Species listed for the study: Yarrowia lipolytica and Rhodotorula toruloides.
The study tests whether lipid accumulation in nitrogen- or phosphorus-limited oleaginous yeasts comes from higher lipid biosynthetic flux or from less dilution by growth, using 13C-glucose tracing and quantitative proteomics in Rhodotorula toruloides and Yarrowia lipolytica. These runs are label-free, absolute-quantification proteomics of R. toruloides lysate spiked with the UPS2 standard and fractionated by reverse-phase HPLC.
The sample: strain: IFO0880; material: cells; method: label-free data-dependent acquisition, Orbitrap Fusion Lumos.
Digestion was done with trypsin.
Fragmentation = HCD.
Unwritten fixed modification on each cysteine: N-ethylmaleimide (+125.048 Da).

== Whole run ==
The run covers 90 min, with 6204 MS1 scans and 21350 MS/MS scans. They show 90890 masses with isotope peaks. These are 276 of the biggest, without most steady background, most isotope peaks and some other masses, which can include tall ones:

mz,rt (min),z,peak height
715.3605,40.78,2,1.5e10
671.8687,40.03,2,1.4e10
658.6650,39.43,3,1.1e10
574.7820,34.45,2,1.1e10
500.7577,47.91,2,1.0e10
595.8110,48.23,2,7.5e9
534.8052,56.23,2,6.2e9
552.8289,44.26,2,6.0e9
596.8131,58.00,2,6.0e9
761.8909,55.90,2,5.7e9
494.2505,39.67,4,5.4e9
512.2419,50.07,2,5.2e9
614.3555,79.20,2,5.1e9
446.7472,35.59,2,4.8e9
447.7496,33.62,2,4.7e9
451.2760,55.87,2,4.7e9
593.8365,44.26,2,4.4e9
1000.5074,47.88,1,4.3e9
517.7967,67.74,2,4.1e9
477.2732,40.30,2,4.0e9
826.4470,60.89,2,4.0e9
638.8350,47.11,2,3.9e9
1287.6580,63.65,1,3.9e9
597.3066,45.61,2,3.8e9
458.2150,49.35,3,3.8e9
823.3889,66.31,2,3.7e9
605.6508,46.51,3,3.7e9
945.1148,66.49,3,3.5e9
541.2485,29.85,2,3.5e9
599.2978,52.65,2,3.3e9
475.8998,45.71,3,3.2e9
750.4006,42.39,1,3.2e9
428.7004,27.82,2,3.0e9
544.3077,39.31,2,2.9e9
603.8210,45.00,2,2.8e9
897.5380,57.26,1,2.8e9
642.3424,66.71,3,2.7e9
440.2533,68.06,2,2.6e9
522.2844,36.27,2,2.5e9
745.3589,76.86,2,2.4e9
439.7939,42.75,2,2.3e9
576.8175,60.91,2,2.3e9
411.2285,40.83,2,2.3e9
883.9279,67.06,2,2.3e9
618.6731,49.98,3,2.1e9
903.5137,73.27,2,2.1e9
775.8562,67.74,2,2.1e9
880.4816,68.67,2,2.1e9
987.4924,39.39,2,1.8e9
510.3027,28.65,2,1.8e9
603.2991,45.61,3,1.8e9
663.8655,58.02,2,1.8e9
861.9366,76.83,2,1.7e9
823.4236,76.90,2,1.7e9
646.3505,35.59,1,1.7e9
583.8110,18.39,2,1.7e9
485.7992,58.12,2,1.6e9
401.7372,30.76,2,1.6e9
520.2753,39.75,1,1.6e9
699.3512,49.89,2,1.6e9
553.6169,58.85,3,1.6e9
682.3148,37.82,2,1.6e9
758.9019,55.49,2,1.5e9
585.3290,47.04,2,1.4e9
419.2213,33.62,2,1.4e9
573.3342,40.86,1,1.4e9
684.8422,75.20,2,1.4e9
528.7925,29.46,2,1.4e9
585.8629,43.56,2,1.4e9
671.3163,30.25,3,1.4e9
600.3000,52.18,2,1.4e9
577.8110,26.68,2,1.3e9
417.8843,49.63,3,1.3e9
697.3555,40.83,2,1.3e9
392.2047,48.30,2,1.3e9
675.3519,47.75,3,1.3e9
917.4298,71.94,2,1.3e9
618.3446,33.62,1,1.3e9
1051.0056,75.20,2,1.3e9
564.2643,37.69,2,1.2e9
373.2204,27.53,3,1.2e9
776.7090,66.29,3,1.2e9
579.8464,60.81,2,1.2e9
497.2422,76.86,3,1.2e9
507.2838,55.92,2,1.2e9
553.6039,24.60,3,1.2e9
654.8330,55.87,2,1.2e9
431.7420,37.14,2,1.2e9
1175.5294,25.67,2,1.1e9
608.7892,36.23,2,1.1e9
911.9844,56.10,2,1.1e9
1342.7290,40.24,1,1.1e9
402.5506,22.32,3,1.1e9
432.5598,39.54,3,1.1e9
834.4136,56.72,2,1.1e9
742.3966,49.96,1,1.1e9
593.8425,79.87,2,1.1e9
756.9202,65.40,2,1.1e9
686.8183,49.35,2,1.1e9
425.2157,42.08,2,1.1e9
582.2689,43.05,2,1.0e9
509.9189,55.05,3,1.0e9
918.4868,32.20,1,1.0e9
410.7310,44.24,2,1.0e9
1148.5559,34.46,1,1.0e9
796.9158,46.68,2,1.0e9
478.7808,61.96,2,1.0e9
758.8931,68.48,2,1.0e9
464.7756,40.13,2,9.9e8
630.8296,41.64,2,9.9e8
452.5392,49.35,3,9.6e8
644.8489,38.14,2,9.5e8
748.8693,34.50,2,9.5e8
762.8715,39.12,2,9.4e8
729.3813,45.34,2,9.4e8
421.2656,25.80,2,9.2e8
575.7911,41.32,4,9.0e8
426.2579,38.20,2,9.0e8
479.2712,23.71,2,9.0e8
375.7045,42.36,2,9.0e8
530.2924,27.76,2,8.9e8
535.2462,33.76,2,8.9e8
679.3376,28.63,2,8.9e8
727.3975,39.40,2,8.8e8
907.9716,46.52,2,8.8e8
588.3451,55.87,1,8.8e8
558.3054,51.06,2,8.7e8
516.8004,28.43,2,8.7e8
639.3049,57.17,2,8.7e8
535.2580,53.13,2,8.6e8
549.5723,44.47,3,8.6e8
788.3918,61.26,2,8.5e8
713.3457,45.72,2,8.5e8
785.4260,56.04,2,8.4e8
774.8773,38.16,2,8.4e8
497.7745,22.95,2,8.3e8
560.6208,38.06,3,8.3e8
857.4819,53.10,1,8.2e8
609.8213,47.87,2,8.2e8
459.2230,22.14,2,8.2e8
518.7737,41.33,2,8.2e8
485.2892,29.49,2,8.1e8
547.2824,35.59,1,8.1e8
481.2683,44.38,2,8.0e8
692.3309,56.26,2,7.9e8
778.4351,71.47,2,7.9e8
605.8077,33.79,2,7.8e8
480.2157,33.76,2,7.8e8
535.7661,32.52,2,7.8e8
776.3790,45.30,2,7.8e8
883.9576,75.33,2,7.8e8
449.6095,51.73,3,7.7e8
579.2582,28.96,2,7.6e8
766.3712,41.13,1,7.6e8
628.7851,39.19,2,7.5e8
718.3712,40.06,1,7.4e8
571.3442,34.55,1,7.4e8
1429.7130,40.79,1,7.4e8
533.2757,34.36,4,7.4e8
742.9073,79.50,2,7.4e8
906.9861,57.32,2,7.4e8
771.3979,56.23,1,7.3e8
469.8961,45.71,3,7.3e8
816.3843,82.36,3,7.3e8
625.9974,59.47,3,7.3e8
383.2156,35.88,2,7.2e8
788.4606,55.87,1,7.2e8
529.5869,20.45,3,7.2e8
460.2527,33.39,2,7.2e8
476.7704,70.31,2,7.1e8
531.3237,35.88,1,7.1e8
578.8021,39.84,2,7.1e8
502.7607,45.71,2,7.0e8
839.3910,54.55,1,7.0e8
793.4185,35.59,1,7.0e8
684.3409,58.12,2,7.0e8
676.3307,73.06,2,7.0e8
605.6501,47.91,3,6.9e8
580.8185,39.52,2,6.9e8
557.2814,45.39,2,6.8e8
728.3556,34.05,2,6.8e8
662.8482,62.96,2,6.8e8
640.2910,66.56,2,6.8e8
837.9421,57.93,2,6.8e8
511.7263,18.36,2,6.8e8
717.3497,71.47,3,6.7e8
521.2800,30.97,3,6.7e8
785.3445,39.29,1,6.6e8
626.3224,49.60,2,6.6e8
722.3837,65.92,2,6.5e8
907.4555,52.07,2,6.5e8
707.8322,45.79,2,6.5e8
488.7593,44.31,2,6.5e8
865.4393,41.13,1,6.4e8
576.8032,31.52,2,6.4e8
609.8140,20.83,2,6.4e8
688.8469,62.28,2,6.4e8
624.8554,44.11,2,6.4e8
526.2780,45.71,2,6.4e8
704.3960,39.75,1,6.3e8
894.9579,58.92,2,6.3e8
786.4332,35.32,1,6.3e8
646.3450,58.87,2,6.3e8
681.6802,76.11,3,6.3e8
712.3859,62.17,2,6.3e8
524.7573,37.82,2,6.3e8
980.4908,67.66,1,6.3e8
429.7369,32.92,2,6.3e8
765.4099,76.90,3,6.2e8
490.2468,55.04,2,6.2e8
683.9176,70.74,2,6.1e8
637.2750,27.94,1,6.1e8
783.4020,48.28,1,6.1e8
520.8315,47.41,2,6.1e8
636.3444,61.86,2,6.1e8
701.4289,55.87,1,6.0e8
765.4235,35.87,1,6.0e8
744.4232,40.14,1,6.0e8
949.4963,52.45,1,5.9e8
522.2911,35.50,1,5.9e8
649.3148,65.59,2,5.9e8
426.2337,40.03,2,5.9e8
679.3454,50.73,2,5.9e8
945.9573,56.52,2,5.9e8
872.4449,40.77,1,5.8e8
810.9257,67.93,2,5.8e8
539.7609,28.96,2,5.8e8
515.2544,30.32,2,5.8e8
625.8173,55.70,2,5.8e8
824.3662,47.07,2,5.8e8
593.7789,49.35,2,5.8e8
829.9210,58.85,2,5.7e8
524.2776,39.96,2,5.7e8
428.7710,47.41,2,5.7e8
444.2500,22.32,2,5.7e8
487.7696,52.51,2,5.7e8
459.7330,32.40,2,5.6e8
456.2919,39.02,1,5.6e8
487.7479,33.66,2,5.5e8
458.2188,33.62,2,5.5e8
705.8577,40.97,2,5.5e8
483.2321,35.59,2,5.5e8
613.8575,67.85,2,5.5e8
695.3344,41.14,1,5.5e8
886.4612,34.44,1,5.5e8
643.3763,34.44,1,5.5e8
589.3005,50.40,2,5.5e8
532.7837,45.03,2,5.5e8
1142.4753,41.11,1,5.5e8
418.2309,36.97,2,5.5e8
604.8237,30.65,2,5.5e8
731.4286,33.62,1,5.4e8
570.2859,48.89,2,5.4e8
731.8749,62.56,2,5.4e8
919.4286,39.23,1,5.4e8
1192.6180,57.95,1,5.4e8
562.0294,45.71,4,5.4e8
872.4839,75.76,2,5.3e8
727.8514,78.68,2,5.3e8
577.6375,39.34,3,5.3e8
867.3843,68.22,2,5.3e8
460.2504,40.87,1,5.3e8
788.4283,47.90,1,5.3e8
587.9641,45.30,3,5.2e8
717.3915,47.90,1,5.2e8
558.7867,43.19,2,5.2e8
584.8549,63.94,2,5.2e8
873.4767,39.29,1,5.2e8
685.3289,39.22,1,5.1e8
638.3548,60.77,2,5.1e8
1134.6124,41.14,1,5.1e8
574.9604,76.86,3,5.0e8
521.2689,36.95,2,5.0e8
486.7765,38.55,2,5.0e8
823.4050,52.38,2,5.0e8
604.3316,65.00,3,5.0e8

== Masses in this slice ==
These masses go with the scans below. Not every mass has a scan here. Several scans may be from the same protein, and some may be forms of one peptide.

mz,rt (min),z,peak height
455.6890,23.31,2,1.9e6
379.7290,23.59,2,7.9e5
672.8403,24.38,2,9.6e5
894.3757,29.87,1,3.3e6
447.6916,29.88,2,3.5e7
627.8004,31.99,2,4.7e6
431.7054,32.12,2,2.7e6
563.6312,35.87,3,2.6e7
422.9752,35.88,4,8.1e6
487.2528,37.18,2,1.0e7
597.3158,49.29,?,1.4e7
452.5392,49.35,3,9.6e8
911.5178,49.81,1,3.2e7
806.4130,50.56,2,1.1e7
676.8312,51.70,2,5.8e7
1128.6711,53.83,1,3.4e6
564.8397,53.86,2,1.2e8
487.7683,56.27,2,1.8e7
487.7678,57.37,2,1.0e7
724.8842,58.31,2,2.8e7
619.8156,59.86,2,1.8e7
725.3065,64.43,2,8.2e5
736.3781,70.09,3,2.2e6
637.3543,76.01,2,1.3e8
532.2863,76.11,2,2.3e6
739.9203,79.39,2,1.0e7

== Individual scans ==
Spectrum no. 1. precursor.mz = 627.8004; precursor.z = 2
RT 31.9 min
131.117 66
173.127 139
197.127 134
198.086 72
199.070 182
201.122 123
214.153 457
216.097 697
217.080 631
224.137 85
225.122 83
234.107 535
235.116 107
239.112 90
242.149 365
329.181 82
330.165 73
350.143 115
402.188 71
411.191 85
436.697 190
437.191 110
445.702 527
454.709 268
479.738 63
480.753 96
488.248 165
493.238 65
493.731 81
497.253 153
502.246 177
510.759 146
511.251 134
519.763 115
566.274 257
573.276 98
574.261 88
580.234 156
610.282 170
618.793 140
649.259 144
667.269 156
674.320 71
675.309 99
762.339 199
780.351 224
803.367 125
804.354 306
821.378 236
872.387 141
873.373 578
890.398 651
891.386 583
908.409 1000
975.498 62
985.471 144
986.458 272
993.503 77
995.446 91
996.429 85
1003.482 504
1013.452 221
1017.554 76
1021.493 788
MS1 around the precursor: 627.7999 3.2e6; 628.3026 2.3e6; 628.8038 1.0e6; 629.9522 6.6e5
Rank 1: QLPHDTESLQS
Confidence: likely, 75%
Source protein: RRM domain-containing protein (FGENESH: predicted gene_9.90, A0A0K3CIX2), if the peptide is right
Explained peaks: 173.127: internal SL-CO, 201.122: internal SL, 214.153: a2, 216.097: y2-H2O, 217.080: y2-NH3, 224.137: b2-H2O, 225.122: b2-NH3, 234.107: y2, 235.116: internal PH, 242.149: b2, 329.181: y3-H2O, 330.165: y3-NH3, 350.143: internal PHD, 402.188: b7-H2O(2+), 411.191: b7(2+), 445.702: b8-H2O(2+), 454.709: b8(2+), 502.246: b9-H2O(2+), 511.251: b9(2+), 566.274: b10-H2O(2+), 573.276: b5-H2O, 574.261: b5-NH3, 580.234: internal PHDTE, 618.793: precursor-H2O(2+), 667.269: internal PHDTES, 674.320: b6-H2O, 675.309: b6-NH3, 803.367: b7-H2O, 804.354: b7-NH3, 821.378: b7, 890.398: b8-H2O, 891.386: b8-NH3, 908.409: b8, 993.503: a9, 995.446: y9-H2O, 996.429: y9-NH3, 1003.482: b9-H2O, 1013.452: y9, 1021.493: b9

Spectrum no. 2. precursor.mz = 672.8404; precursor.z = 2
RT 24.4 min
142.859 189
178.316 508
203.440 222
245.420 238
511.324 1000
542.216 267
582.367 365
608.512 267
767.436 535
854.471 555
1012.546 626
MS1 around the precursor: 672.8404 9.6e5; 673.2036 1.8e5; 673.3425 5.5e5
Rank 1: SGSTSASGQAPPLGK
Confidence: probable, 90%
Source protein: BY PROTMAP: gi|472588103|gb|EMS25575.1| nucleolar protein Nop52 variant [Rhodosporidium toruloides NP11] gi|647403620|emb|CDR49718.1| RHTO0S30e00936g1_1 [Rhodosporidium toruloides] (FGENESH: predicted gene_8.3, A0A0K3CI43)
Explained peaks: 511.324: y5, 582.367: y6, 767.436: y8, 854.471: y9, 1012.546: y11

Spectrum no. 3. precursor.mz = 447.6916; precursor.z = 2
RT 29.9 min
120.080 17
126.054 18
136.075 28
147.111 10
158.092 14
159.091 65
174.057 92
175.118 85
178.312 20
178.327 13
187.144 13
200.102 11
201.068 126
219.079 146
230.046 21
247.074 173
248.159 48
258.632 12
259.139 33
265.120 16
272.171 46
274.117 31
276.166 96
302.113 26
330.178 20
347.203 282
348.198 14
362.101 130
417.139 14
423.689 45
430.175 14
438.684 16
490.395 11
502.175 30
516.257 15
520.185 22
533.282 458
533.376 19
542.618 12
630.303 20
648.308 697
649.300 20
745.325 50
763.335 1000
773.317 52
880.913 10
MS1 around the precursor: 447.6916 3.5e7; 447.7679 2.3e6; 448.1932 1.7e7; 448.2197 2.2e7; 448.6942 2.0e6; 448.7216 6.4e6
Rank 1: MDDWATR
Confidence: confident, 99%
Source protein: BY PROTMAP: gi|472584877|gb|EMS22452.1| dTDP-4-dehydrorhamnose reductase [Rhodosporidium toruloides NP11] gi|647400988|emb|CDR46904.1| RHTO0S13e03136g1_1 [Rhodosporidium toruloides] (FGENESH: predicted gene_18.22, A0A0K3CSJ7)
Explained peaks: 158.092: y1-NH3, 159.091: imm(W), 175.118: y1, 219.079: a2, 247.074: b2, 258.632: y4-NH3(2+), 259.139: y2-NH3, 274.117: internal DW-CO, 276.166: y2, 302.113: internal DW, 330.178: y3-NH3, 347.203: y3, 362.101: b3, 417.139: internal DDW, 438.684: precursor-H2O(2+), 516.257: y4-NH3, 533.282: y4, 630.303: y5-H2O, 648.308: y5, 745.325: y6-H2O, 763.335: y6

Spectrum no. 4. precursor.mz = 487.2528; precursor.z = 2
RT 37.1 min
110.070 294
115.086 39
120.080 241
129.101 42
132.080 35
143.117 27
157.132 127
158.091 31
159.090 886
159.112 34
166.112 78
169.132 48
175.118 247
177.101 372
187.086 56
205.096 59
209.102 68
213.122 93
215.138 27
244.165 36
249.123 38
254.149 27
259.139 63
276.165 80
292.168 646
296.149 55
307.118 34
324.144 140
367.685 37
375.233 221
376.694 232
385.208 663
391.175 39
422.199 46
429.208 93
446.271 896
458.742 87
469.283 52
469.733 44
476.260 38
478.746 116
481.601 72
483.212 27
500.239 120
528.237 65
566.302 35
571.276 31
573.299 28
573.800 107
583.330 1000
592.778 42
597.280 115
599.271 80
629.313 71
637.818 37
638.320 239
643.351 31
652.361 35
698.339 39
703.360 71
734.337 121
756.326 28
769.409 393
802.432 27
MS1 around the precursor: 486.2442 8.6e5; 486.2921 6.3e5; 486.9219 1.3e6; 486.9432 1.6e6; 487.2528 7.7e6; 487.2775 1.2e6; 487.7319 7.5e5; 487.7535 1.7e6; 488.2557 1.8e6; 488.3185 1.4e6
Rank 1: GFWHAVTR
Confidence: confident, 99%
Source protein: BY PROTMAP: gi|472588103|gb|EMS25575.1| nucleolar protein Nop52 variant [Rhodosporidium toruloides NP11] gi|647403620|emb|CDR49718.1| RHTO0S30e00936g1_1 [Rhodosporidium toruloides] (FGENESH: predicted gene_8.3, A0A0K3CI43)
Explained peaks: 110.070: imm(H), 120.080: imm(F), 158.091: y1-NH3, 159.090: imm(W), 175.118: y1, 177.101: a2, 187.086: b2-H2O, 205.096: b2, 209.102: internal HA, 259.139: y2-NH3, 276.165: y2, 292.168: y5(2+), 296.149: internal WH-CO, 324.144: internal WH, 375.233: y3, 376.694: y6-NH3(2+), 385.208: y6(2+), 391.175: b3, 446.271: y4, 458.742: y7(2+), 500.239: a4, 528.237: b4, 566.302: y5-NH3, 571.276: a5, 583.330: y5, 599.271: b5, 698.339: b6, 769.409: y6

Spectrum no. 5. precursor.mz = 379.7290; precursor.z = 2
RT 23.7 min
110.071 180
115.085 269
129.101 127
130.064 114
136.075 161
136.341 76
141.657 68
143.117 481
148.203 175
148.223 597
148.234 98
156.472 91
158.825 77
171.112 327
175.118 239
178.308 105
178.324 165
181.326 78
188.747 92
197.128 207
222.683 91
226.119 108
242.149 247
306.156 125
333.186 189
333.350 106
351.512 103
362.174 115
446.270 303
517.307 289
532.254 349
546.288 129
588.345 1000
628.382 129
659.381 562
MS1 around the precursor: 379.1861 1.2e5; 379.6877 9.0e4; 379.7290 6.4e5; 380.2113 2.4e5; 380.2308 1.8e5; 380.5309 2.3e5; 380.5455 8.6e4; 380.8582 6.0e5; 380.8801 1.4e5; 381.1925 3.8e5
Rank 1: VAAALTGR
Confidence: probable, 95%
Source protein: C3H1-type domain-containing protein (FGENESH: predicted gene_2.424, A0A0K3C6U3)
Explained peaks: 143.117: a2, 171.112: b2, 175.118: y1, 242.149: b3, 333.186: y3, 446.270: y4, 517.307: y5, 588.345: y6, 659.381: y7

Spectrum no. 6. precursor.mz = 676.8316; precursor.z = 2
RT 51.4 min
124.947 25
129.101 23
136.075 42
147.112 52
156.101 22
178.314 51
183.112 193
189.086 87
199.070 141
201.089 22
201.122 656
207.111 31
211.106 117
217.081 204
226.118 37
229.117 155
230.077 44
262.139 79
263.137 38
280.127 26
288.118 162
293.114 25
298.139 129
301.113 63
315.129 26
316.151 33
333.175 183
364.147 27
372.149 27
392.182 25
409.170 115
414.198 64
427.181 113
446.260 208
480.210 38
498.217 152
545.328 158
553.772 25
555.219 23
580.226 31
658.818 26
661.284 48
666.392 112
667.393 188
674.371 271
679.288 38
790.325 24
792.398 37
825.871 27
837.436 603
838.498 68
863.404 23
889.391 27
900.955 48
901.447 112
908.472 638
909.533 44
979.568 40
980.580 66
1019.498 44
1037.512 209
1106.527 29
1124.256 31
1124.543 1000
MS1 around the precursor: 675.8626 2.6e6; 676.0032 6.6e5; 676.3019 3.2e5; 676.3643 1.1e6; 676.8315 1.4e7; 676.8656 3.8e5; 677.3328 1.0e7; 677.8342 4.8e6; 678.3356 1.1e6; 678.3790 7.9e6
Rank 1: EVSEAYEVLADK
Confidence: confident, 99%
Source protein: DnaJ family protein (Rt10032_c21g6493, A0A511KRG8)
Explained peaks: 129.101: y1-H2O, 136.075: imm(Y), 147.112: y1, 189.086: internal SE-CO, 199.070: internal SE-H2O, 201.089: internal EA, 201.122: a2, 211.106: b2-H2O, 217.081: internal SE, 229.117: b2, 262.139: y2, 288.118: internal SEA, 293.114: internal YE, 298.139: b3-H2O, 316.151: b3, 333.175: y3, 364.147: internal EAY, 392.182: internal YEV, 427.181: b4-H2O, 446.260: y4, 498.217: b5-H2O, 545.328: y5, 553.772: y10-H2O(2+), 661.284: b6-H2O, 674.371: y6, 679.288: b6, 790.325: b7-H2O, 837.436: y7, 889.391: b8-H2O, 908.472: y8, 1019.498: y9-H2O, 1037.512: y9, 1106.527: y10-H2O, 1124.543: y10

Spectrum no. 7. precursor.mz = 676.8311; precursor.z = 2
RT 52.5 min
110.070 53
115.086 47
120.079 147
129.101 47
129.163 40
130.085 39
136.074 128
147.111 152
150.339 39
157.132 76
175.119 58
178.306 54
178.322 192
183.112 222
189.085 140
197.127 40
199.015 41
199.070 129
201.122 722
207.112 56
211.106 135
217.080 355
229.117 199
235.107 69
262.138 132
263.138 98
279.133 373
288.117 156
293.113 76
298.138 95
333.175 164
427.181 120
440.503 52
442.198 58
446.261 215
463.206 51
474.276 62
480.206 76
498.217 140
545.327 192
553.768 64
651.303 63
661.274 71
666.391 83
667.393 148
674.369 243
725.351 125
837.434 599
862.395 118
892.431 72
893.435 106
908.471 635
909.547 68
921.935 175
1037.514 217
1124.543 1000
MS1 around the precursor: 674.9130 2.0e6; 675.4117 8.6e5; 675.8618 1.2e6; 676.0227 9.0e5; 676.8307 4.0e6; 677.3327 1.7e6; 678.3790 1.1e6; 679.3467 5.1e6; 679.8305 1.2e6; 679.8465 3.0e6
The same precursor as scan 6. Shared peaks include scan 6's y3, y4, y5, y6, y7, y8, y9 and y10.
Rank 1: EVSEAYEVLADK
Confidence: confident, 99%
Source protein: DnaJ family protein (Rt10032_c21g6493, A0A511KRG8)
Explained peaks: 129.101: y1-H2O, 130.085: y1-NH3, 136.074: imm(Y), 147.111: y1, 189.085: internal SE-CO, 199.070: internal SE-H2O, 201.122: a2, 207.112: internal AY-CO, 211.106: b2-H2O, 217.080: internal SE, 229.117: b2, 235.107: internal AY, 262.138: y2, 288.117: internal SEA, 293.113: internal YE, 298.138: b3-H2O, 333.175: y3, 427.181: b4-H2O, 446.261: y4, 498.217: b5-H2O, 545.327: y5, 553.768: y10-H2O(2+), 661.274: b6-H2O, 674.369: y6, 837.434: y7, 908.471: y8, 1037.514: y9, 1124.543: y10

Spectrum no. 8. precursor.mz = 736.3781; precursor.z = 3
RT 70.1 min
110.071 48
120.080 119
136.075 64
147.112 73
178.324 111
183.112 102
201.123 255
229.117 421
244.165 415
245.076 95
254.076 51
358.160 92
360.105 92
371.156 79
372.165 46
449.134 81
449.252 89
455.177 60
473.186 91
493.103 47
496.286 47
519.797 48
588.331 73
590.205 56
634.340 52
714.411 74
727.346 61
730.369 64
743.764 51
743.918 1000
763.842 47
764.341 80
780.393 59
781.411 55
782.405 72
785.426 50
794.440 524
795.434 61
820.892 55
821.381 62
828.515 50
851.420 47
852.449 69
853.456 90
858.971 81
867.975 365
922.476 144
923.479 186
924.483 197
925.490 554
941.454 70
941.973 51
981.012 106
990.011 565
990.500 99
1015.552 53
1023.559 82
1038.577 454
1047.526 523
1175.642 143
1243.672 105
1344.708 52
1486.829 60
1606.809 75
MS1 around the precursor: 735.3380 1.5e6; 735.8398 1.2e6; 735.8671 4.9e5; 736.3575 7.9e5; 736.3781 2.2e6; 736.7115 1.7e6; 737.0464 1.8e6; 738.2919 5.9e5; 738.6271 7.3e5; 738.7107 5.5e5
Rank 1: LDEDFTPTLHPVQLEEVPK
Confidence: confident, 99%
Source protein: Histone-lysine N-methyltransferase, H3 lysine-36 specific (AAT19DRAFT_10568, A0A2S9ZZ29)
Explained peaks: 110.071: imm(H), 120.080: imm(F), 147.112: y1, 201.123: a2, 229.117: b2, 244.165: y2, 245.076: internal DE, 358.160: b3, 360.105: internal DED, 449.252: internal PTLH, 455.177: b4-H2O, 473.186: b4, 519.797: y9(2+), 588.331: y10(2+), 714.411: y6, 730.369: precursor-H2O(3+), 743.918: y13(2+), 785.426: y14-H2O(2+), 794.440: y14(2+), 858.971: y15-H2O(2+), 867.975: y15(2+), 925.490: y16(2+), 981.012: y17-H2O(2+), 990.011: y17(2+), 1038.577: y9, 1047.526: y18(2+), 1175.642: y10, 1486.829: y13, 1606.809: b14

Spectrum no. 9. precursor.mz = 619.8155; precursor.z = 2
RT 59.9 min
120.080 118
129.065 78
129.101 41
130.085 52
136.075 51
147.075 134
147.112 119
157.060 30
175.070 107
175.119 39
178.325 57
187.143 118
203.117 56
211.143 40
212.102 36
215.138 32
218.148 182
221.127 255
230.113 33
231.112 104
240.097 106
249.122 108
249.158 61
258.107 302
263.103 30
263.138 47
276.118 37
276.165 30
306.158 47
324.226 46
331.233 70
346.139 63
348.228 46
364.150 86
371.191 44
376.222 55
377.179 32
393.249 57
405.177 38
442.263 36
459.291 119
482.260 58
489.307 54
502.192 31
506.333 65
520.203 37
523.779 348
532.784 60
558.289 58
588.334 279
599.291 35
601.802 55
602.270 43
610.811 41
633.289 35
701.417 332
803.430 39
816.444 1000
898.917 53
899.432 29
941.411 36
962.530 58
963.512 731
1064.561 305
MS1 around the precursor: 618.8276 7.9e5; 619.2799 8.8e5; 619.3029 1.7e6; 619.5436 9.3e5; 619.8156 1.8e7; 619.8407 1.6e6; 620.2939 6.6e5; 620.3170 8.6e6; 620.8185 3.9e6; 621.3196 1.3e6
Rank 1: SSTFDLEQIAK
Confidence: confident, 99%
Source protein: Histone-lysine N-methyltransferase, H3 lysine-36 specific (AAT19DRAFT_10568, A0A2S9ZZ29)
Explained peaks: 120.080: imm(F), 129.101: y1-H2O, 130.085: y1-NH3, 147.075: a2, 147.112: y1, 157.060: b2-H2O, 175.070: b2, 218.148: y2, 221.127: internal TF-CO, 231.112: internal TF-H2O, 249.122: internal TF, 258.107: b3-H2O, 263.103: internal FD, 276.118: b3, 331.233: y3, 346.139: internal TFD-H2O, 364.150: internal TFD, 371.191: internal LEQ, 405.177: b4-H2O, 442.263: y4-NH3, 459.291: y4, 482.260: y8(2+), 520.203: b5-H2O, 523.779: y9-H2O(2+), 532.784: y9(2+), 588.334: y5, 610.811: precursor-H2O(2+), 633.289: b6-H2O, 701.417: y6, 816.444: y7, 963.512: y8, 1064.561: y9

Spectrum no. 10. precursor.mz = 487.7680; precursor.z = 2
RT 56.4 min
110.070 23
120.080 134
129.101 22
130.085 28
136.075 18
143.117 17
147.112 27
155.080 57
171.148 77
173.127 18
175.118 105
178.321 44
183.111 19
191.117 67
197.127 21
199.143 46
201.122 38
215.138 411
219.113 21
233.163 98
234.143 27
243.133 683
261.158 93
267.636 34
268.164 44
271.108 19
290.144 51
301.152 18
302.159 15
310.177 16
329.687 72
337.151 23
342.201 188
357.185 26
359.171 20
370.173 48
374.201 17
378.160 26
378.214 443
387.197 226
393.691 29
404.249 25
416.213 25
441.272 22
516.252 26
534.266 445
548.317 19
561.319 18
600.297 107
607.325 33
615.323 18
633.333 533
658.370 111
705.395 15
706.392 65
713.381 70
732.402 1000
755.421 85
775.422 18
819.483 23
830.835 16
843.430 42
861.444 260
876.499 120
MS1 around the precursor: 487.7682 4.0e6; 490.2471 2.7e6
Rank 1: LEVVFPDR
Confidence: possible, 50%
Next best: IEVVFPDR - possible, 50%
The sequence fits with Ile and with Leu.
Source protein: DnaJ family protein (Rt10032_c21g6493, A0A511KRG8)
Explained peaks under the best match: 120.080: imm(F), 171.148: internal VV-CO, 175.118: y1, 199.143: internal VV, 215.138: a2, 243.133: b2, 267.636: y4(2+), 290.144: y2, 342.201: b3, 370.173: y3-NH3, 387.197: y3, 441.272: b4, 516.252: y4-H2O, 534.266: y4, 615.323: y5-H2O, 633.333: y5, 732.402: y6, 843.430: y7-H2O, 861.444: y7

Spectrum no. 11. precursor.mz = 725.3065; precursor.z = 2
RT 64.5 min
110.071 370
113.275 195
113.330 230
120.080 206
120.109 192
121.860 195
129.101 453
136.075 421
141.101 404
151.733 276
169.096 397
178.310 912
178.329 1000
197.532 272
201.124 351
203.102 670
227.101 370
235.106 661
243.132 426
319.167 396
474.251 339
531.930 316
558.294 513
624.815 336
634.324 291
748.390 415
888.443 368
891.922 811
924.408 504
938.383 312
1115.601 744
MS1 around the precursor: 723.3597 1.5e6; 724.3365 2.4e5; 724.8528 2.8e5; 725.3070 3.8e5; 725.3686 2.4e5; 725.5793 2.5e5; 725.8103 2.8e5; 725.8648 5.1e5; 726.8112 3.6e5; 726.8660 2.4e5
Rank 1: not identified

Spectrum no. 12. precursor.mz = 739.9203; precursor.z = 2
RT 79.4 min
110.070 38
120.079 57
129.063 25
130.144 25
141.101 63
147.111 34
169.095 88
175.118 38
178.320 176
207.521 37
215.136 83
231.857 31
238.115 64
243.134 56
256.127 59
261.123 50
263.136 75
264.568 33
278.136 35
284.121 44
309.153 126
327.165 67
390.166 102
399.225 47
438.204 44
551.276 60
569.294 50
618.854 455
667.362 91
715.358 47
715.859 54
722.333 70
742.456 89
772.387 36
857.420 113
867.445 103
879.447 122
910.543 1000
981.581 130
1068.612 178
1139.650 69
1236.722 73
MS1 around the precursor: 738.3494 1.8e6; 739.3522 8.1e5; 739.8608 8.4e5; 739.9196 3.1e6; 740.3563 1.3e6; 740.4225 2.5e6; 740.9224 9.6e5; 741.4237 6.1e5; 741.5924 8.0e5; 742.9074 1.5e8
Rank 1: ELPASAPAPFPILR
Confidence: confident, 99%
Source protein: Proteophosphoglycan ppg4 (AAT19DRAFT_11230, A0A2S9ZXL9)
Explained peaks: 120.079: imm(F), 141.101: internal PA-CO, 169.095: internal PA, 175.118: y1, 215.136: a2, 238.115: internal PAS-H2O, 243.134: b2, 256.127: internal PAS, 327.165: internal PASA, 551.276: b6-H2O, 569.294: b6, 618.854: y12(2+), 742.456: y6, 910.543: y8, 981.581: y9, 1068.612: y10, 1139.650: y11

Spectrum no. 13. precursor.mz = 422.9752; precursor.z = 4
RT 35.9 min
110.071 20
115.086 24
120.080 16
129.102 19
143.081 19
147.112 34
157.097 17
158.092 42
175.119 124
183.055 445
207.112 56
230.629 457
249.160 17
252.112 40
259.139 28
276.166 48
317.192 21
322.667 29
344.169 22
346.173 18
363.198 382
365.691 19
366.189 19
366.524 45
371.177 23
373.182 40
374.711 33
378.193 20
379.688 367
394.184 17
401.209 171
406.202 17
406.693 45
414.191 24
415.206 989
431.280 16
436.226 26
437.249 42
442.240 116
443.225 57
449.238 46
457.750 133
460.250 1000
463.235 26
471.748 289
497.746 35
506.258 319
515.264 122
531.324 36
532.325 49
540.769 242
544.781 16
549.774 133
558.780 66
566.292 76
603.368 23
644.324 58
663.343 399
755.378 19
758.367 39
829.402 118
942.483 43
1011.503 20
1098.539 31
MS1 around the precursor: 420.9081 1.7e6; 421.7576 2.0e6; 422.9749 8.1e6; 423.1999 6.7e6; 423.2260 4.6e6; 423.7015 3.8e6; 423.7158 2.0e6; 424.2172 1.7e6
Rank 1: AANHLHNALSSLPSTR
Confidence: confident, 99%
Source protein: Pyridoxal phosphate homeostasis protein (AAT19DRAFT_12408, A0A2T0AG73)
Explained peaks: 110.071: imm(H), 115.086: a2, 143.081: b2, 158.092: y1-NH3, 175.119: y1, 230.629: y4(2+), 259.139: y2-NH3, 276.166: y2, 322.667: b6(2+), 346.173: y3-NH3, 363.198: y3, 365.691: y7-NH3(2+), 366.189: a4, 371.177: b7-NH3(2+), 379.688: b7(2+), 394.184: b4, 406.202: b8-H2O(2+), 406.693: b8-NH3(2+), 415.206: b8(2+), 436.226: internal ANHL, 442.240: y4-H2O, 443.225: y4-NH3, 457.750: y9-NH3(2+), 460.250: y4, 463.235: b9-NH3(2+), 471.748: b9(2+), 506.258: b10-H2O(2+), 515.264: b10(2+), 549.774: b11-H2O(2+), 558.780: b11(2+), 644.324: b6, 758.367: b7, 829.402: b8, 942.483: b9, 1011.503: b10-H2O, 1098.539: b11-H2O

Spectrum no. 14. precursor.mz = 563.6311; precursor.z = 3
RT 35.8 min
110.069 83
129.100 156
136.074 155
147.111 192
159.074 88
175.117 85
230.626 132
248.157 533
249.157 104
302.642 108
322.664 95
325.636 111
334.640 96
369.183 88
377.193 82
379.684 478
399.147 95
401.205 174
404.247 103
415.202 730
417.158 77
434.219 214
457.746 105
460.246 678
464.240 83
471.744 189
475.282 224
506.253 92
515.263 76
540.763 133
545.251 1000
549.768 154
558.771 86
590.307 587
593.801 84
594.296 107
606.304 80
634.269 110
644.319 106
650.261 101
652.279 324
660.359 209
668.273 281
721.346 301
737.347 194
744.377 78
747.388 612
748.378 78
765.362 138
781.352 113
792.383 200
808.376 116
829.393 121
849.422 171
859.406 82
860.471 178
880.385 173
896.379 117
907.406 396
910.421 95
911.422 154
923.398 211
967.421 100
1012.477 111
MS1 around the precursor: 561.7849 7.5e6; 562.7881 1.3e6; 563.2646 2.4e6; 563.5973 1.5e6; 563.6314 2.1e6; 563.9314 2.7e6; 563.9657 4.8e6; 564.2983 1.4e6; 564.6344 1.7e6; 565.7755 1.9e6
The same neutral mass as scan 13, at another charge and at about the same time. The peaks in common include scan 13's b8, b8(2+), b9(2+), b10(2+), b11(2+), y1, y4 and y4(2+).
Rank 1: AANHLHNALSSLPSTR
Confidence: confident, 99%
Source protein: Pyridoxal phosphate homeostasis protein (AAT19DRAFT_12408, A0A2T0AG73)
Explained peaks: 110.069: imm(H), 175.117: y1, 230.626: y4(2+), 322.664: b6(2+), 379.684: b7(2+), 415.202: b8(2+), 457.746: y9-NH3(2+), 460.246: y4, 471.744: b9(2+), 506.253: b10-H2O(2+), 515.263: b10(2+), 549.768: b11-H2O(2+), 558.771: b11(2+), 606.304: b12-H2O(2+), 644.319: b6, 660.359: y6, 747.388: y7, 829.393: b8, 860.471: y8, 1012.477: b10-NH3
Probably co-isolated: YRGMGSIDAM[Oxidation]DAGTVK/3 at m/z 563.26, with 147.111: y1, 404.247: y4, 475.282: y5, 590.307: y6, 652.279: b6, 765.362: b7, 808.376: y8, 880.385: b8, 923.398: y9

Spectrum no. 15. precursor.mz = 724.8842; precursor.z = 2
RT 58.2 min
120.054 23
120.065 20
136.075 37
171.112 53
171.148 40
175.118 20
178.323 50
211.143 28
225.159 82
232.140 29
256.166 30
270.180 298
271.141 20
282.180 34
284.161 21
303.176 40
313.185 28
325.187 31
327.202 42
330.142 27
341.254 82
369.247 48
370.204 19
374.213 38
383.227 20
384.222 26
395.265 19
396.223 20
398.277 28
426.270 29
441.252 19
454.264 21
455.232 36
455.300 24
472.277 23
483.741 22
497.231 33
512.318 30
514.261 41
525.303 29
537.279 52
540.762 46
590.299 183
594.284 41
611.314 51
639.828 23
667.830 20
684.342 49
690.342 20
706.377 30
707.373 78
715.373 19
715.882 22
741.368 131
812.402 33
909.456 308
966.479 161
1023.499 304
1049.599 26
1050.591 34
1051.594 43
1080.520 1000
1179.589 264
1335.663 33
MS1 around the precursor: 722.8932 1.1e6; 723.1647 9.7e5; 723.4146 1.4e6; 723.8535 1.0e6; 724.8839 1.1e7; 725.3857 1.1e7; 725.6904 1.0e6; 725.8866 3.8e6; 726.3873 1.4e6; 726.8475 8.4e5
Rank 1: IGVVGGGPAGFYAAGR
Confidence: confident, 99%
Source protein: NADPH:adrenodoxin oxidoreductase, mitochondrial (RHTO0S_24e01838g, A0A061BIP9)
Explained peaks: 136.075: imm(Y), 171.112: b2, 175.118: y1, 232.140: y2, 256.166: internal GVV, 270.180: b3, 271.141: internal VGGG, 303.176: y3, 313.185: internal GVVG, 341.254: a4, 369.247: b4, 374.213: y4, 398.277: a5, 426.270: b5, 455.232: y9(2+), 483.741: y10(2+), 537.279: y5, 540.762: y12(2+), 590.299: y13(2+), 639.828: y14(2+), 684.342: y6, 715.882: precursor-H2O(2+), 741.368: y7, 812.402: y8, 909.456: y9, 966.479: y10, 1023.499: y11, 1080.520: y12, 1179.589: y13, 1335.663: y15

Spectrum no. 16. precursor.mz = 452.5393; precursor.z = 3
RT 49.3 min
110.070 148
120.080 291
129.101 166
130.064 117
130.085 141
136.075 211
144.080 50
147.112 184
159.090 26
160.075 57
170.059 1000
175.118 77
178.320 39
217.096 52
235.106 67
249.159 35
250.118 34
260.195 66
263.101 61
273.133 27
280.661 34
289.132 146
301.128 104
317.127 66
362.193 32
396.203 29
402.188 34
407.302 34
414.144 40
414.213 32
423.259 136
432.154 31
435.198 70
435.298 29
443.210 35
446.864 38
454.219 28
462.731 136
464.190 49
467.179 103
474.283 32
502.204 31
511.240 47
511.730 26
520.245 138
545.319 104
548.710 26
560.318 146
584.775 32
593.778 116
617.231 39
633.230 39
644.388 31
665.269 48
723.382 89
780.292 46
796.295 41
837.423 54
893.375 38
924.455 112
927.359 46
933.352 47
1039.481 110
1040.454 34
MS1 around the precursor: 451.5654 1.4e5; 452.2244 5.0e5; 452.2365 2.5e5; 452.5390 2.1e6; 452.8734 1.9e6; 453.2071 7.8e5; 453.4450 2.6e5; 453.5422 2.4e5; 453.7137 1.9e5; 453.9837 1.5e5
Rank 1: no confident match

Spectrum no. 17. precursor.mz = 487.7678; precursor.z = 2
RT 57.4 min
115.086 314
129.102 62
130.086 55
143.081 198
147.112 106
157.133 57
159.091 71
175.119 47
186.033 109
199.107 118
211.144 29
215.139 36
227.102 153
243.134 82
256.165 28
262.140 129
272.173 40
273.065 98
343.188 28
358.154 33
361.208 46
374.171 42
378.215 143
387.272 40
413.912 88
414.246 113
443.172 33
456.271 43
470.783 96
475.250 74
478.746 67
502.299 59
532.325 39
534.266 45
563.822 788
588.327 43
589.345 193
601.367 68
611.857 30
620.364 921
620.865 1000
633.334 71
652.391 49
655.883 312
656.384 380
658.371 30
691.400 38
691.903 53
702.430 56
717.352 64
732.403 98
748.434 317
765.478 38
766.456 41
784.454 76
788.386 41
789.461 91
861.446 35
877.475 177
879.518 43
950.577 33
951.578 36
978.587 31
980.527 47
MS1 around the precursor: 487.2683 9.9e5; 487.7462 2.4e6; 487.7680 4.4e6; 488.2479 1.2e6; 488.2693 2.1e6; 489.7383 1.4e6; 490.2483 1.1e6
Rank 1: PEFVDVIR
Confidence: probable, 90%
Explained peaks: 175.119: y1, 199.107: a2, 227.102: b2, 374.171: b3, 387.272: y3, 502.299: y4, 601.367: y5, 748.434: y6, 877.475: y7

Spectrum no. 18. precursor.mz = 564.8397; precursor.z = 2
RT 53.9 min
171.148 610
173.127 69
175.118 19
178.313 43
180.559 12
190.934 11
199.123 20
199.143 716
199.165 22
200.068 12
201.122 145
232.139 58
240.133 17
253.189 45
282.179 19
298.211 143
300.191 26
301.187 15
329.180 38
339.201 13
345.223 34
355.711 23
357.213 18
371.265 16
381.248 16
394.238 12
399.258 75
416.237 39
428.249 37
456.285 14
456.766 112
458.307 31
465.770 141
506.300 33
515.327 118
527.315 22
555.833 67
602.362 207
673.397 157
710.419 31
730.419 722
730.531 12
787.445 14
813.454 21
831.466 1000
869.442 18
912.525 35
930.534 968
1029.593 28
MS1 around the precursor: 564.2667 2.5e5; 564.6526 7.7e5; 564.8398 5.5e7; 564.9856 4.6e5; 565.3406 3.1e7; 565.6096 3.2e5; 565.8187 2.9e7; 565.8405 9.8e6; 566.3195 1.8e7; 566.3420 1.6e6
Rank 1: VVVTGASGLLGR
Confidence: confident, 99%
Source protein: BY PROTMAP: gi|472584877|gb|EMS22452.1| dTDP-4-dehydrorhamnose reductase [Rhodosporidium toruloides NP11] gi|647400988|emb|CDR46904.1| RHTO0S13e03136g1_1 [Rhodosporidium toruloides] (FGENESH: predicted gene_18.22, A0A0K3CSJ7)
Explained peaks: 171.148: a2, 173.127: internal VT-CO, 175.118: y1, 199.143: b2, 201.122: internal VT, 232.139: y2, 282.179: internal VVT-H2O, 298.211: b3, 300.191: internal VVT, 329.180: internal VTGA, 345.223: y3, 357.213: internal VVTG, 371.265: a4, 381.248: b4-H2O, 399.258: b4, 416.237: y9(2+), 456.285: b5, 456.766: y10-H2O(2+), 458.307: y4, 465.770: y10(2+), 506.300: y11-H2O(2+), 515.327: y5, 527.315: b6, 555.833: precursor-H2O(2+), 602.362: y6, 673.397: y7, 730.419: y8, 813.454: y9-H2O, 831.466: y9, 912.525: y10-H2O, 930.534: y10, 1029.593: y11

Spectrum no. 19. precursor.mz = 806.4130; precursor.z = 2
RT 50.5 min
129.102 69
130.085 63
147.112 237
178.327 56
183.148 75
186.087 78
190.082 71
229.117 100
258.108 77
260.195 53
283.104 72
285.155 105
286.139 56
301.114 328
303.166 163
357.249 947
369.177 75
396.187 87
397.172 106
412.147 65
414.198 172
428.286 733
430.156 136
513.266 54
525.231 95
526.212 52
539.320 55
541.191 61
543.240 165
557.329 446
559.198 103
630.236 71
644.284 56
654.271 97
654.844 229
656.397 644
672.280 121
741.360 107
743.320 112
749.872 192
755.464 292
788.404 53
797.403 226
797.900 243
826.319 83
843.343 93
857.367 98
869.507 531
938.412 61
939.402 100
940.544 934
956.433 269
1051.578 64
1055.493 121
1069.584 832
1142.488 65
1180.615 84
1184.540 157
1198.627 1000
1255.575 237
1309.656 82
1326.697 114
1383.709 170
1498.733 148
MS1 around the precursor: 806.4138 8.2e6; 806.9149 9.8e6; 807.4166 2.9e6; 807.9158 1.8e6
Rank 1: LN[Deamidated]GQEEANVVEAPIK
Confidence: confident, 99%
Source protein: DnaJ family protein (Rt10032_c21g6493, A0A511KRG8)
Explained peaks: 129.102: y1-H2O, 130.085: y1-NH3, 147.112: y1, 186.087: internal GQ, 229.117: b2, 258.108: internal QE, 260.195: y2, 285.155: internal ANV, 286.139: b3, 301.114: internal N[Deamidated]GQ, 357.249: y3, 396.187: b4-H2O, 397.172: b4-NH3, 414.198: b4, 428.286: y4, 430.156: internal N[Deamidated]GQE, 525.231: b5-H2O, 526.212: b5-NH3, 539.320: y5-H2O, 543.240: b5, 557.329: y5, 644.284: a6, 654.271: b6-H2O, 654.844: y12-H2O(2+), 656.397: y6, 672.280: b6, 741.360: y14-NH3(2+), 743.320: b7, 749.872: y14(2+), 755.464: y7, 797.403: precursor-H2O(2+), 797.900: precursor-NH3(2+), 857.367: b8, 869.507: y8, 938.412: b9-H2O, 939.402: b9-NH3, 940.544: y9, 956.433: b9, 1051.578: y10-H2O, 1055.493: b10, 1069.584: y10, 1180.615: y11-H2O, 1184.540: b11, 1198.627: y11, 1255.575: b12, 1309.656: y12-NH3, 1326.697: y12, 1383.709: y13, 1498.733: y14

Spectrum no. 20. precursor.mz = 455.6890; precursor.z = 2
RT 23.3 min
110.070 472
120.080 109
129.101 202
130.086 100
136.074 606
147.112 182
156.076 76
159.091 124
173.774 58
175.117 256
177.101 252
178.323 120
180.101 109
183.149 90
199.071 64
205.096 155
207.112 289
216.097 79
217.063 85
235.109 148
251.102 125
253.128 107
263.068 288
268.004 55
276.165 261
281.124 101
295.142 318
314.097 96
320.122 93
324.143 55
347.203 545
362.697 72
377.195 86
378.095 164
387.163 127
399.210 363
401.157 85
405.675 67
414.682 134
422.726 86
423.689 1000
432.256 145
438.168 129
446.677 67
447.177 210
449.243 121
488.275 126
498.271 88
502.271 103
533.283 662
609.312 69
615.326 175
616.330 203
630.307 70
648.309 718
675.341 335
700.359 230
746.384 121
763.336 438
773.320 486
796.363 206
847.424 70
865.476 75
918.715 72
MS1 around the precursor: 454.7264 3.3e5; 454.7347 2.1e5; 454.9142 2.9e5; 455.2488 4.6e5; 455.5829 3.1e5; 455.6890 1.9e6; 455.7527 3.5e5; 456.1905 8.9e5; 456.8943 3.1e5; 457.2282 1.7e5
Compared with scan 3, this peptide measures about 15.99 Da heavier. The peaks in common include scan 3's y1, y2, y3, y4, y5 and y6. Shifted by that mass: scan 3's b2 to 263.068, b3 to 378.095.
Rank 1: M[Oxidation]DDWATR
Confidence: confident, 99%
Source protein: BY PROTMAP: gi|472584877|gb|EMS22452.1| dTDP-4-dehydrorhamnose reductase [Rhodosporidium toruloides NP11] gi|647400988|emb|CDR46904.1| RHTO0S13e03136g1_1 [Rhodosporidium toruloides] (FGENESH: predicted gene_18.22, A0A0K3CSJ7)
Explained peaks: 159.091: imm(W), 175.117: y1, 199.071: b2-CH4SO, 263.068: b2, 276.165: y2, 314.097: b3-CH4SO, 347.203: y3, 378.095: b3, 423.689: precursor-CH4SO(2+), 446.677: precursor-H2O(2+), 447.177: precursor-NH3(2+), 533.283: y4, 648.309: y5, 763.336: y6

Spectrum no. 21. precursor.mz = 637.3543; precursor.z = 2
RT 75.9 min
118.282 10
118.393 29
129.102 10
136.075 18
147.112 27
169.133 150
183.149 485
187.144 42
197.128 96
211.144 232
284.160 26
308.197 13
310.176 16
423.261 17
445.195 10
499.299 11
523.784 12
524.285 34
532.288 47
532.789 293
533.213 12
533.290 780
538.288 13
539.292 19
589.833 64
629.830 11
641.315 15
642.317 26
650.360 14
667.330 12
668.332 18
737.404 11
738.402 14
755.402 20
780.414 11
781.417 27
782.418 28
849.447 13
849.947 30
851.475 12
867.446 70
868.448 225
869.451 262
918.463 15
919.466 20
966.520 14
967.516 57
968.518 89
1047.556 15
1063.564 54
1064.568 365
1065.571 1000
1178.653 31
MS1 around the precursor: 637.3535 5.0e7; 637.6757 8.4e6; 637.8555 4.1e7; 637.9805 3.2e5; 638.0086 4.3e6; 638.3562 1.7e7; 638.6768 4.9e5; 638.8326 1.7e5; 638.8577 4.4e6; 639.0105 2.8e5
Rank 1: PLPVSLEDLYK
Confidence: confident, 99%
Source protein: DnaJ family protein (Rt10032_c21g6493, A0A511KRG8)
Explained peaks: 129.102: y1-H2O, 136.075: imm(Y), 147.112: y1, 183.149: a2, 211.144: b2, 284.160: internal PVS, 308.197: b3, 310.176: y2, 423.261: y3, 445.195: internal SLED, 532.288: y9(2+), 538.288: y4, 641.315: internal PVSLED, 667.330: y5, 780.414: y6, 867.446: y7, 966.520: y8, 1063.564: y9

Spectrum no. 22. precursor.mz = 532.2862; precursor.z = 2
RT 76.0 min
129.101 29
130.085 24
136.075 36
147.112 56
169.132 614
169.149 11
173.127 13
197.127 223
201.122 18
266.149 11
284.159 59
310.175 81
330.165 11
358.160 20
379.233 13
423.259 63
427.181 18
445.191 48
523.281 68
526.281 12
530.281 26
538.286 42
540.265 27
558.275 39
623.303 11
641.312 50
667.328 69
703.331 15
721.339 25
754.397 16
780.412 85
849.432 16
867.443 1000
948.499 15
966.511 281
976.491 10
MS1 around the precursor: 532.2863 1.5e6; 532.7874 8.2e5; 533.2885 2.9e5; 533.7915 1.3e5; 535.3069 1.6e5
Relative to scan 21, this peptide measures about 210.14 Da lighter. Shared peaks include scan 21's y1, y2, y3, y4, y5, y6, y7 and y8.
Rank 1: PVSLEDLYK
Confidence: confident, 99%
Source protein: DnaJ family protein (Rt10032_c21g6493, A0A511KRG8)
Explained peaks: 129.101: y1-H2O, 130.085: y1-NH3, 136.075: imm(Y), 147.112: y1, 169.132: a2, 173.127: internal SL-CO, 197.127: b2, 201.122: internal SL, 266.149: b3-H2O, 284.159: b3, 310.175: y2, 330.165: internal SLE, 358.160: internal LED, 379.233: b4-H2O, 423.259: y3, 445.191: internal SLED, 523.281: precursor-H2O(2+), 526.281: b5, 538.286: y4, 623.303: b6-H2O, 641.312: b6, 667.328: y5, 754.397: b7, 780.412: y6, 849.432: y7-H2O, 867.443: y7, 948.499: y8-H2O, 966.511: y8

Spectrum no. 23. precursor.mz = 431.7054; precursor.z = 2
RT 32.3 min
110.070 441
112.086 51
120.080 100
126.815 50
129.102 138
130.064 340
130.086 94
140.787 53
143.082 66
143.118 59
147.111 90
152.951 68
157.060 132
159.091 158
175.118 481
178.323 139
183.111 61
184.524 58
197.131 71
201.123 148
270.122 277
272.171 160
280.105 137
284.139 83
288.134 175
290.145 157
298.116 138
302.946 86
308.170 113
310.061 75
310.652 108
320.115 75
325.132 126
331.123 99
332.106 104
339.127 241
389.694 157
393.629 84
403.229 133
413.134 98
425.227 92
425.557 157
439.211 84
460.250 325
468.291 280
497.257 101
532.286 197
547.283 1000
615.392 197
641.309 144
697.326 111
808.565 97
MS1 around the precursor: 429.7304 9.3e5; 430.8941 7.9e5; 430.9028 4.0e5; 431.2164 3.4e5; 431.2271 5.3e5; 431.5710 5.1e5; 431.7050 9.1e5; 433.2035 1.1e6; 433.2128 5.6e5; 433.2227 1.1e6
Rank 1: EWSGIDR
Confidence: confident, 99%
Source protein: BY PROTMAP: gi|472588103|gb|EMS25575.1| nucleolar protein Nop52 variant [Rhodosporidium toruloides NP11] gi|647403620|emb|CDR49718.1| RHTO0S30e00936g1_1 [Rhodosporidium toruloides] (FGENESH: predicted gene_8.3, A0A0K3CI43)
Explained peaks: 112.086: imm(R-NH3), 159.091: imm(W), 175.118: y1, 288.134: a2, 290.145: y2, 298.116: b2-H2O, 403.229: y3, 460.250: y4, 547.283: y5

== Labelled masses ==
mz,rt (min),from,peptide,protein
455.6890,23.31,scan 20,M[Oxidation]DDWATR,BY PROTMAP: gi|472584877|gb|EMS22452.1| dTDP-4-dehydrorhamnose reductase [Rhodosporidium toruloides NP11] gi|647400988|emb|CDR46904.1| RHTO0S13e03136g1_1 [Rhodosporidium toruloides] (A0A0K3CSJ7)
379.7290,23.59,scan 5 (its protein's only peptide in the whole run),VAAALTGR,C3H1-type domain-containing protein (A0A0K3C6U3) (rests on one peptide)
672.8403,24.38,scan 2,SGSTSASGQAPPLGK,BY PROTMAP: gi|472588103|gb|EMS25575.1| nucleolar protein Nop52 variant [Rhodosporidium toruloides NP11] gi|647403620|emb|CDR49718.1| RHTO0S30e00936g1_1 [Rhodosporidium toruloides] (A0A0K3CI43)
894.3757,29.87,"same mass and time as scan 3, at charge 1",MDDWATR,BY PROTMAP: gi|472584877|gb|EMS22452.1| dTDP-4-dehydrorhamnose reductase [Rhodosporidium toruloides NP11] gi|647400988|emb|CDR46904.1| RHTO0S13e03136g1_1 [Rhodosporidium toruloides] (A0A0K3CSJ7)
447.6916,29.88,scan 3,MDDWATR,BY PROTMAP: gi|472584877|gb|EMS22452.1| dTDP-4-dehydrorhamnose reductase [Rhodosporidium toruloides NP11] gi|647400988|emb|CDR46904.1| RHTO0S13e03136g1_1 [Rhodosporidium toruloides] (A0A0K3CSJ7)
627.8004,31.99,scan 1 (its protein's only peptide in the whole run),QLPHDTESLQS (uncertain),"RRM domain-containing protein (A0A0K3CIX2), if the peptide is right (rests on one peptide)"
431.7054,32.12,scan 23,EWSGIDR,BY PROTMAP: gi|472588103|gb|EMS25575.1| nucleolar protein Nop52 variant [Rhodosporidium toruloides NP11] gi|647403620|emb|CDR49718.1| RHTO0S30e00936g1_1 [Rhodosporidium toruloides] (A0A0K3CI43)
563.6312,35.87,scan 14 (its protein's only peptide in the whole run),AANHLHNALSSLPSTR,Pyridoxal phosphate homeostasis protein (A0A2T0AG73) (rests on one peptide)
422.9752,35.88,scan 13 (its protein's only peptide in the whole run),AANHLHNALSSLPSTR,Pyridoxal phosphate homeostasis protein (A0A2T0AG73) (rests on one peptide)
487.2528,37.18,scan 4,GFWHAVTR,BY PROTMAP: gi|472588103|gb|EMS25575.1| nucleolar protein Nop52 variant [Rhodosporidium toruloides NP11] gi|647403620|emb|CDR49718.1| RHTO0S30e00936g1_1 [Rhodosporidium toruloides] (A0A0K3CI43)
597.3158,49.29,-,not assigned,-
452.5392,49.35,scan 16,not assigned,-
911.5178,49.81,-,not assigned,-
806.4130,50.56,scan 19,LN[Deamidated]GQEEANVVEAPIK,DnaJ family protein (A0A511KRG8)
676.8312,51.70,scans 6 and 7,EVSEAYEVLADK,DnaJ family protein (A0A511KRG8)
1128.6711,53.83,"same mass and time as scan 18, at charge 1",VVVTGASGLLGR,BY PROTMAP: gi|472584877|gb|EMS22452.1| dTDP-4-dehydrorhamnose reductase [Rhodosporidium toruloides NP11] gi|647400988|emb|CDR46904.1| RHTO0S13e03136g1_1 [Rhodosporidium toruloides] (A0A0K3CSJ7)
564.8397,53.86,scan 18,VVVTGASGLLGR,BY PROTMAP: gi|472584877|gb|EMS22452.1| dTDP-4-dehydrorhamnose reductase [Rhodosporidium toruloides NP11] gi|647400988|emb|CDR46904.1| RHTO0S13e03136g1_1 [Rhodosporidium toruloides] (A0A0K3CSJ7)
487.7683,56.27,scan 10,LEVVFPDR (I or L uncertain),DnaJ family protein (A0A511KRG8)
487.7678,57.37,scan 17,PEFVDVIR,-
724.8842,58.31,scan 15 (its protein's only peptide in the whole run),IGVVGGGPAGFYAAGR,"NADPH:adrenodoxin oxidoreductase, mitochondrial (A0A061BIP9) (rests on one peptide)"
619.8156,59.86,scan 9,SSTFDLEQIAK,"Histone-lysine N-methyltransferase, H3 lysine-36 specific (A0A2S9ZZ29)"
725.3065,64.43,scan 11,not assigned,-
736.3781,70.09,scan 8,LDEDFTPTLHPVQLEEVPK,"Histone-lysine N-methyltransferase, H3 lysine-36 specific (A0A2S9ZZ29)"
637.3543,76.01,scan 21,PLPVSLEDLYK,DnaJ family protein (A0A511KRG8)
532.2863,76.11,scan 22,PVSLEDLYK,DnaJ family protein (A0A511KRG8)
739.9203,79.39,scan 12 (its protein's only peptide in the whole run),ELPASAPAPFPILR,Proteophosphoglycan ppg4 (A0A2S9ZXL9) (rests on one peptide)

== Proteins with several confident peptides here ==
- Scans 2, 4 and 23: 3 peptides of BY PROTMAP: gi|472588103|gb|EMS25575.1| nucleolar protein Nop52 variant [Rhodosporidium toruloides NP11] gi|647403620|emb|CDR49718.1| RHTO0S30e00936g1_1 [Rhodosporidium toruloides] (FGENESH: predicted gene_8.3, A0A0K3CI43). These scans cover residues 24-38 and 160-174 of its 375 residues.
- Scans 3, 18 and 20: 2 peptides of BY PROTMAP: gi|472584877|gb|EMS22452.1| dTDP-4-dehydrorhamnose reductase [Rhodosporidium toruloides NP11] gi|647400988|emb|CDR46904.1| RHTO0S13e03136g1_1 [Rhodosporidium toruloides] (FGENESH: predicted gene_18.22, A0A0K3CSJ7). These scans cover residues 3-14 and 194-200 of its 309 residues.
- Scans 6, 7, 10, 19, 21 and 22: 5 peptides of DnaJ family protein (Rt10032_c21g6493, A0A511KRG8). These scans cover residues 46-57, 213-223, 236-250 and 372-379 of its 393 residues.
- Scans 8 and 9: 2 peptides of Histone-lysine N-methyltransferase, H3 lysine-36 specific (AAT19DRAFT_10568, A0A2S9ZZ29). These scans cover residues 539-557 and 688-698 of its 985 residues.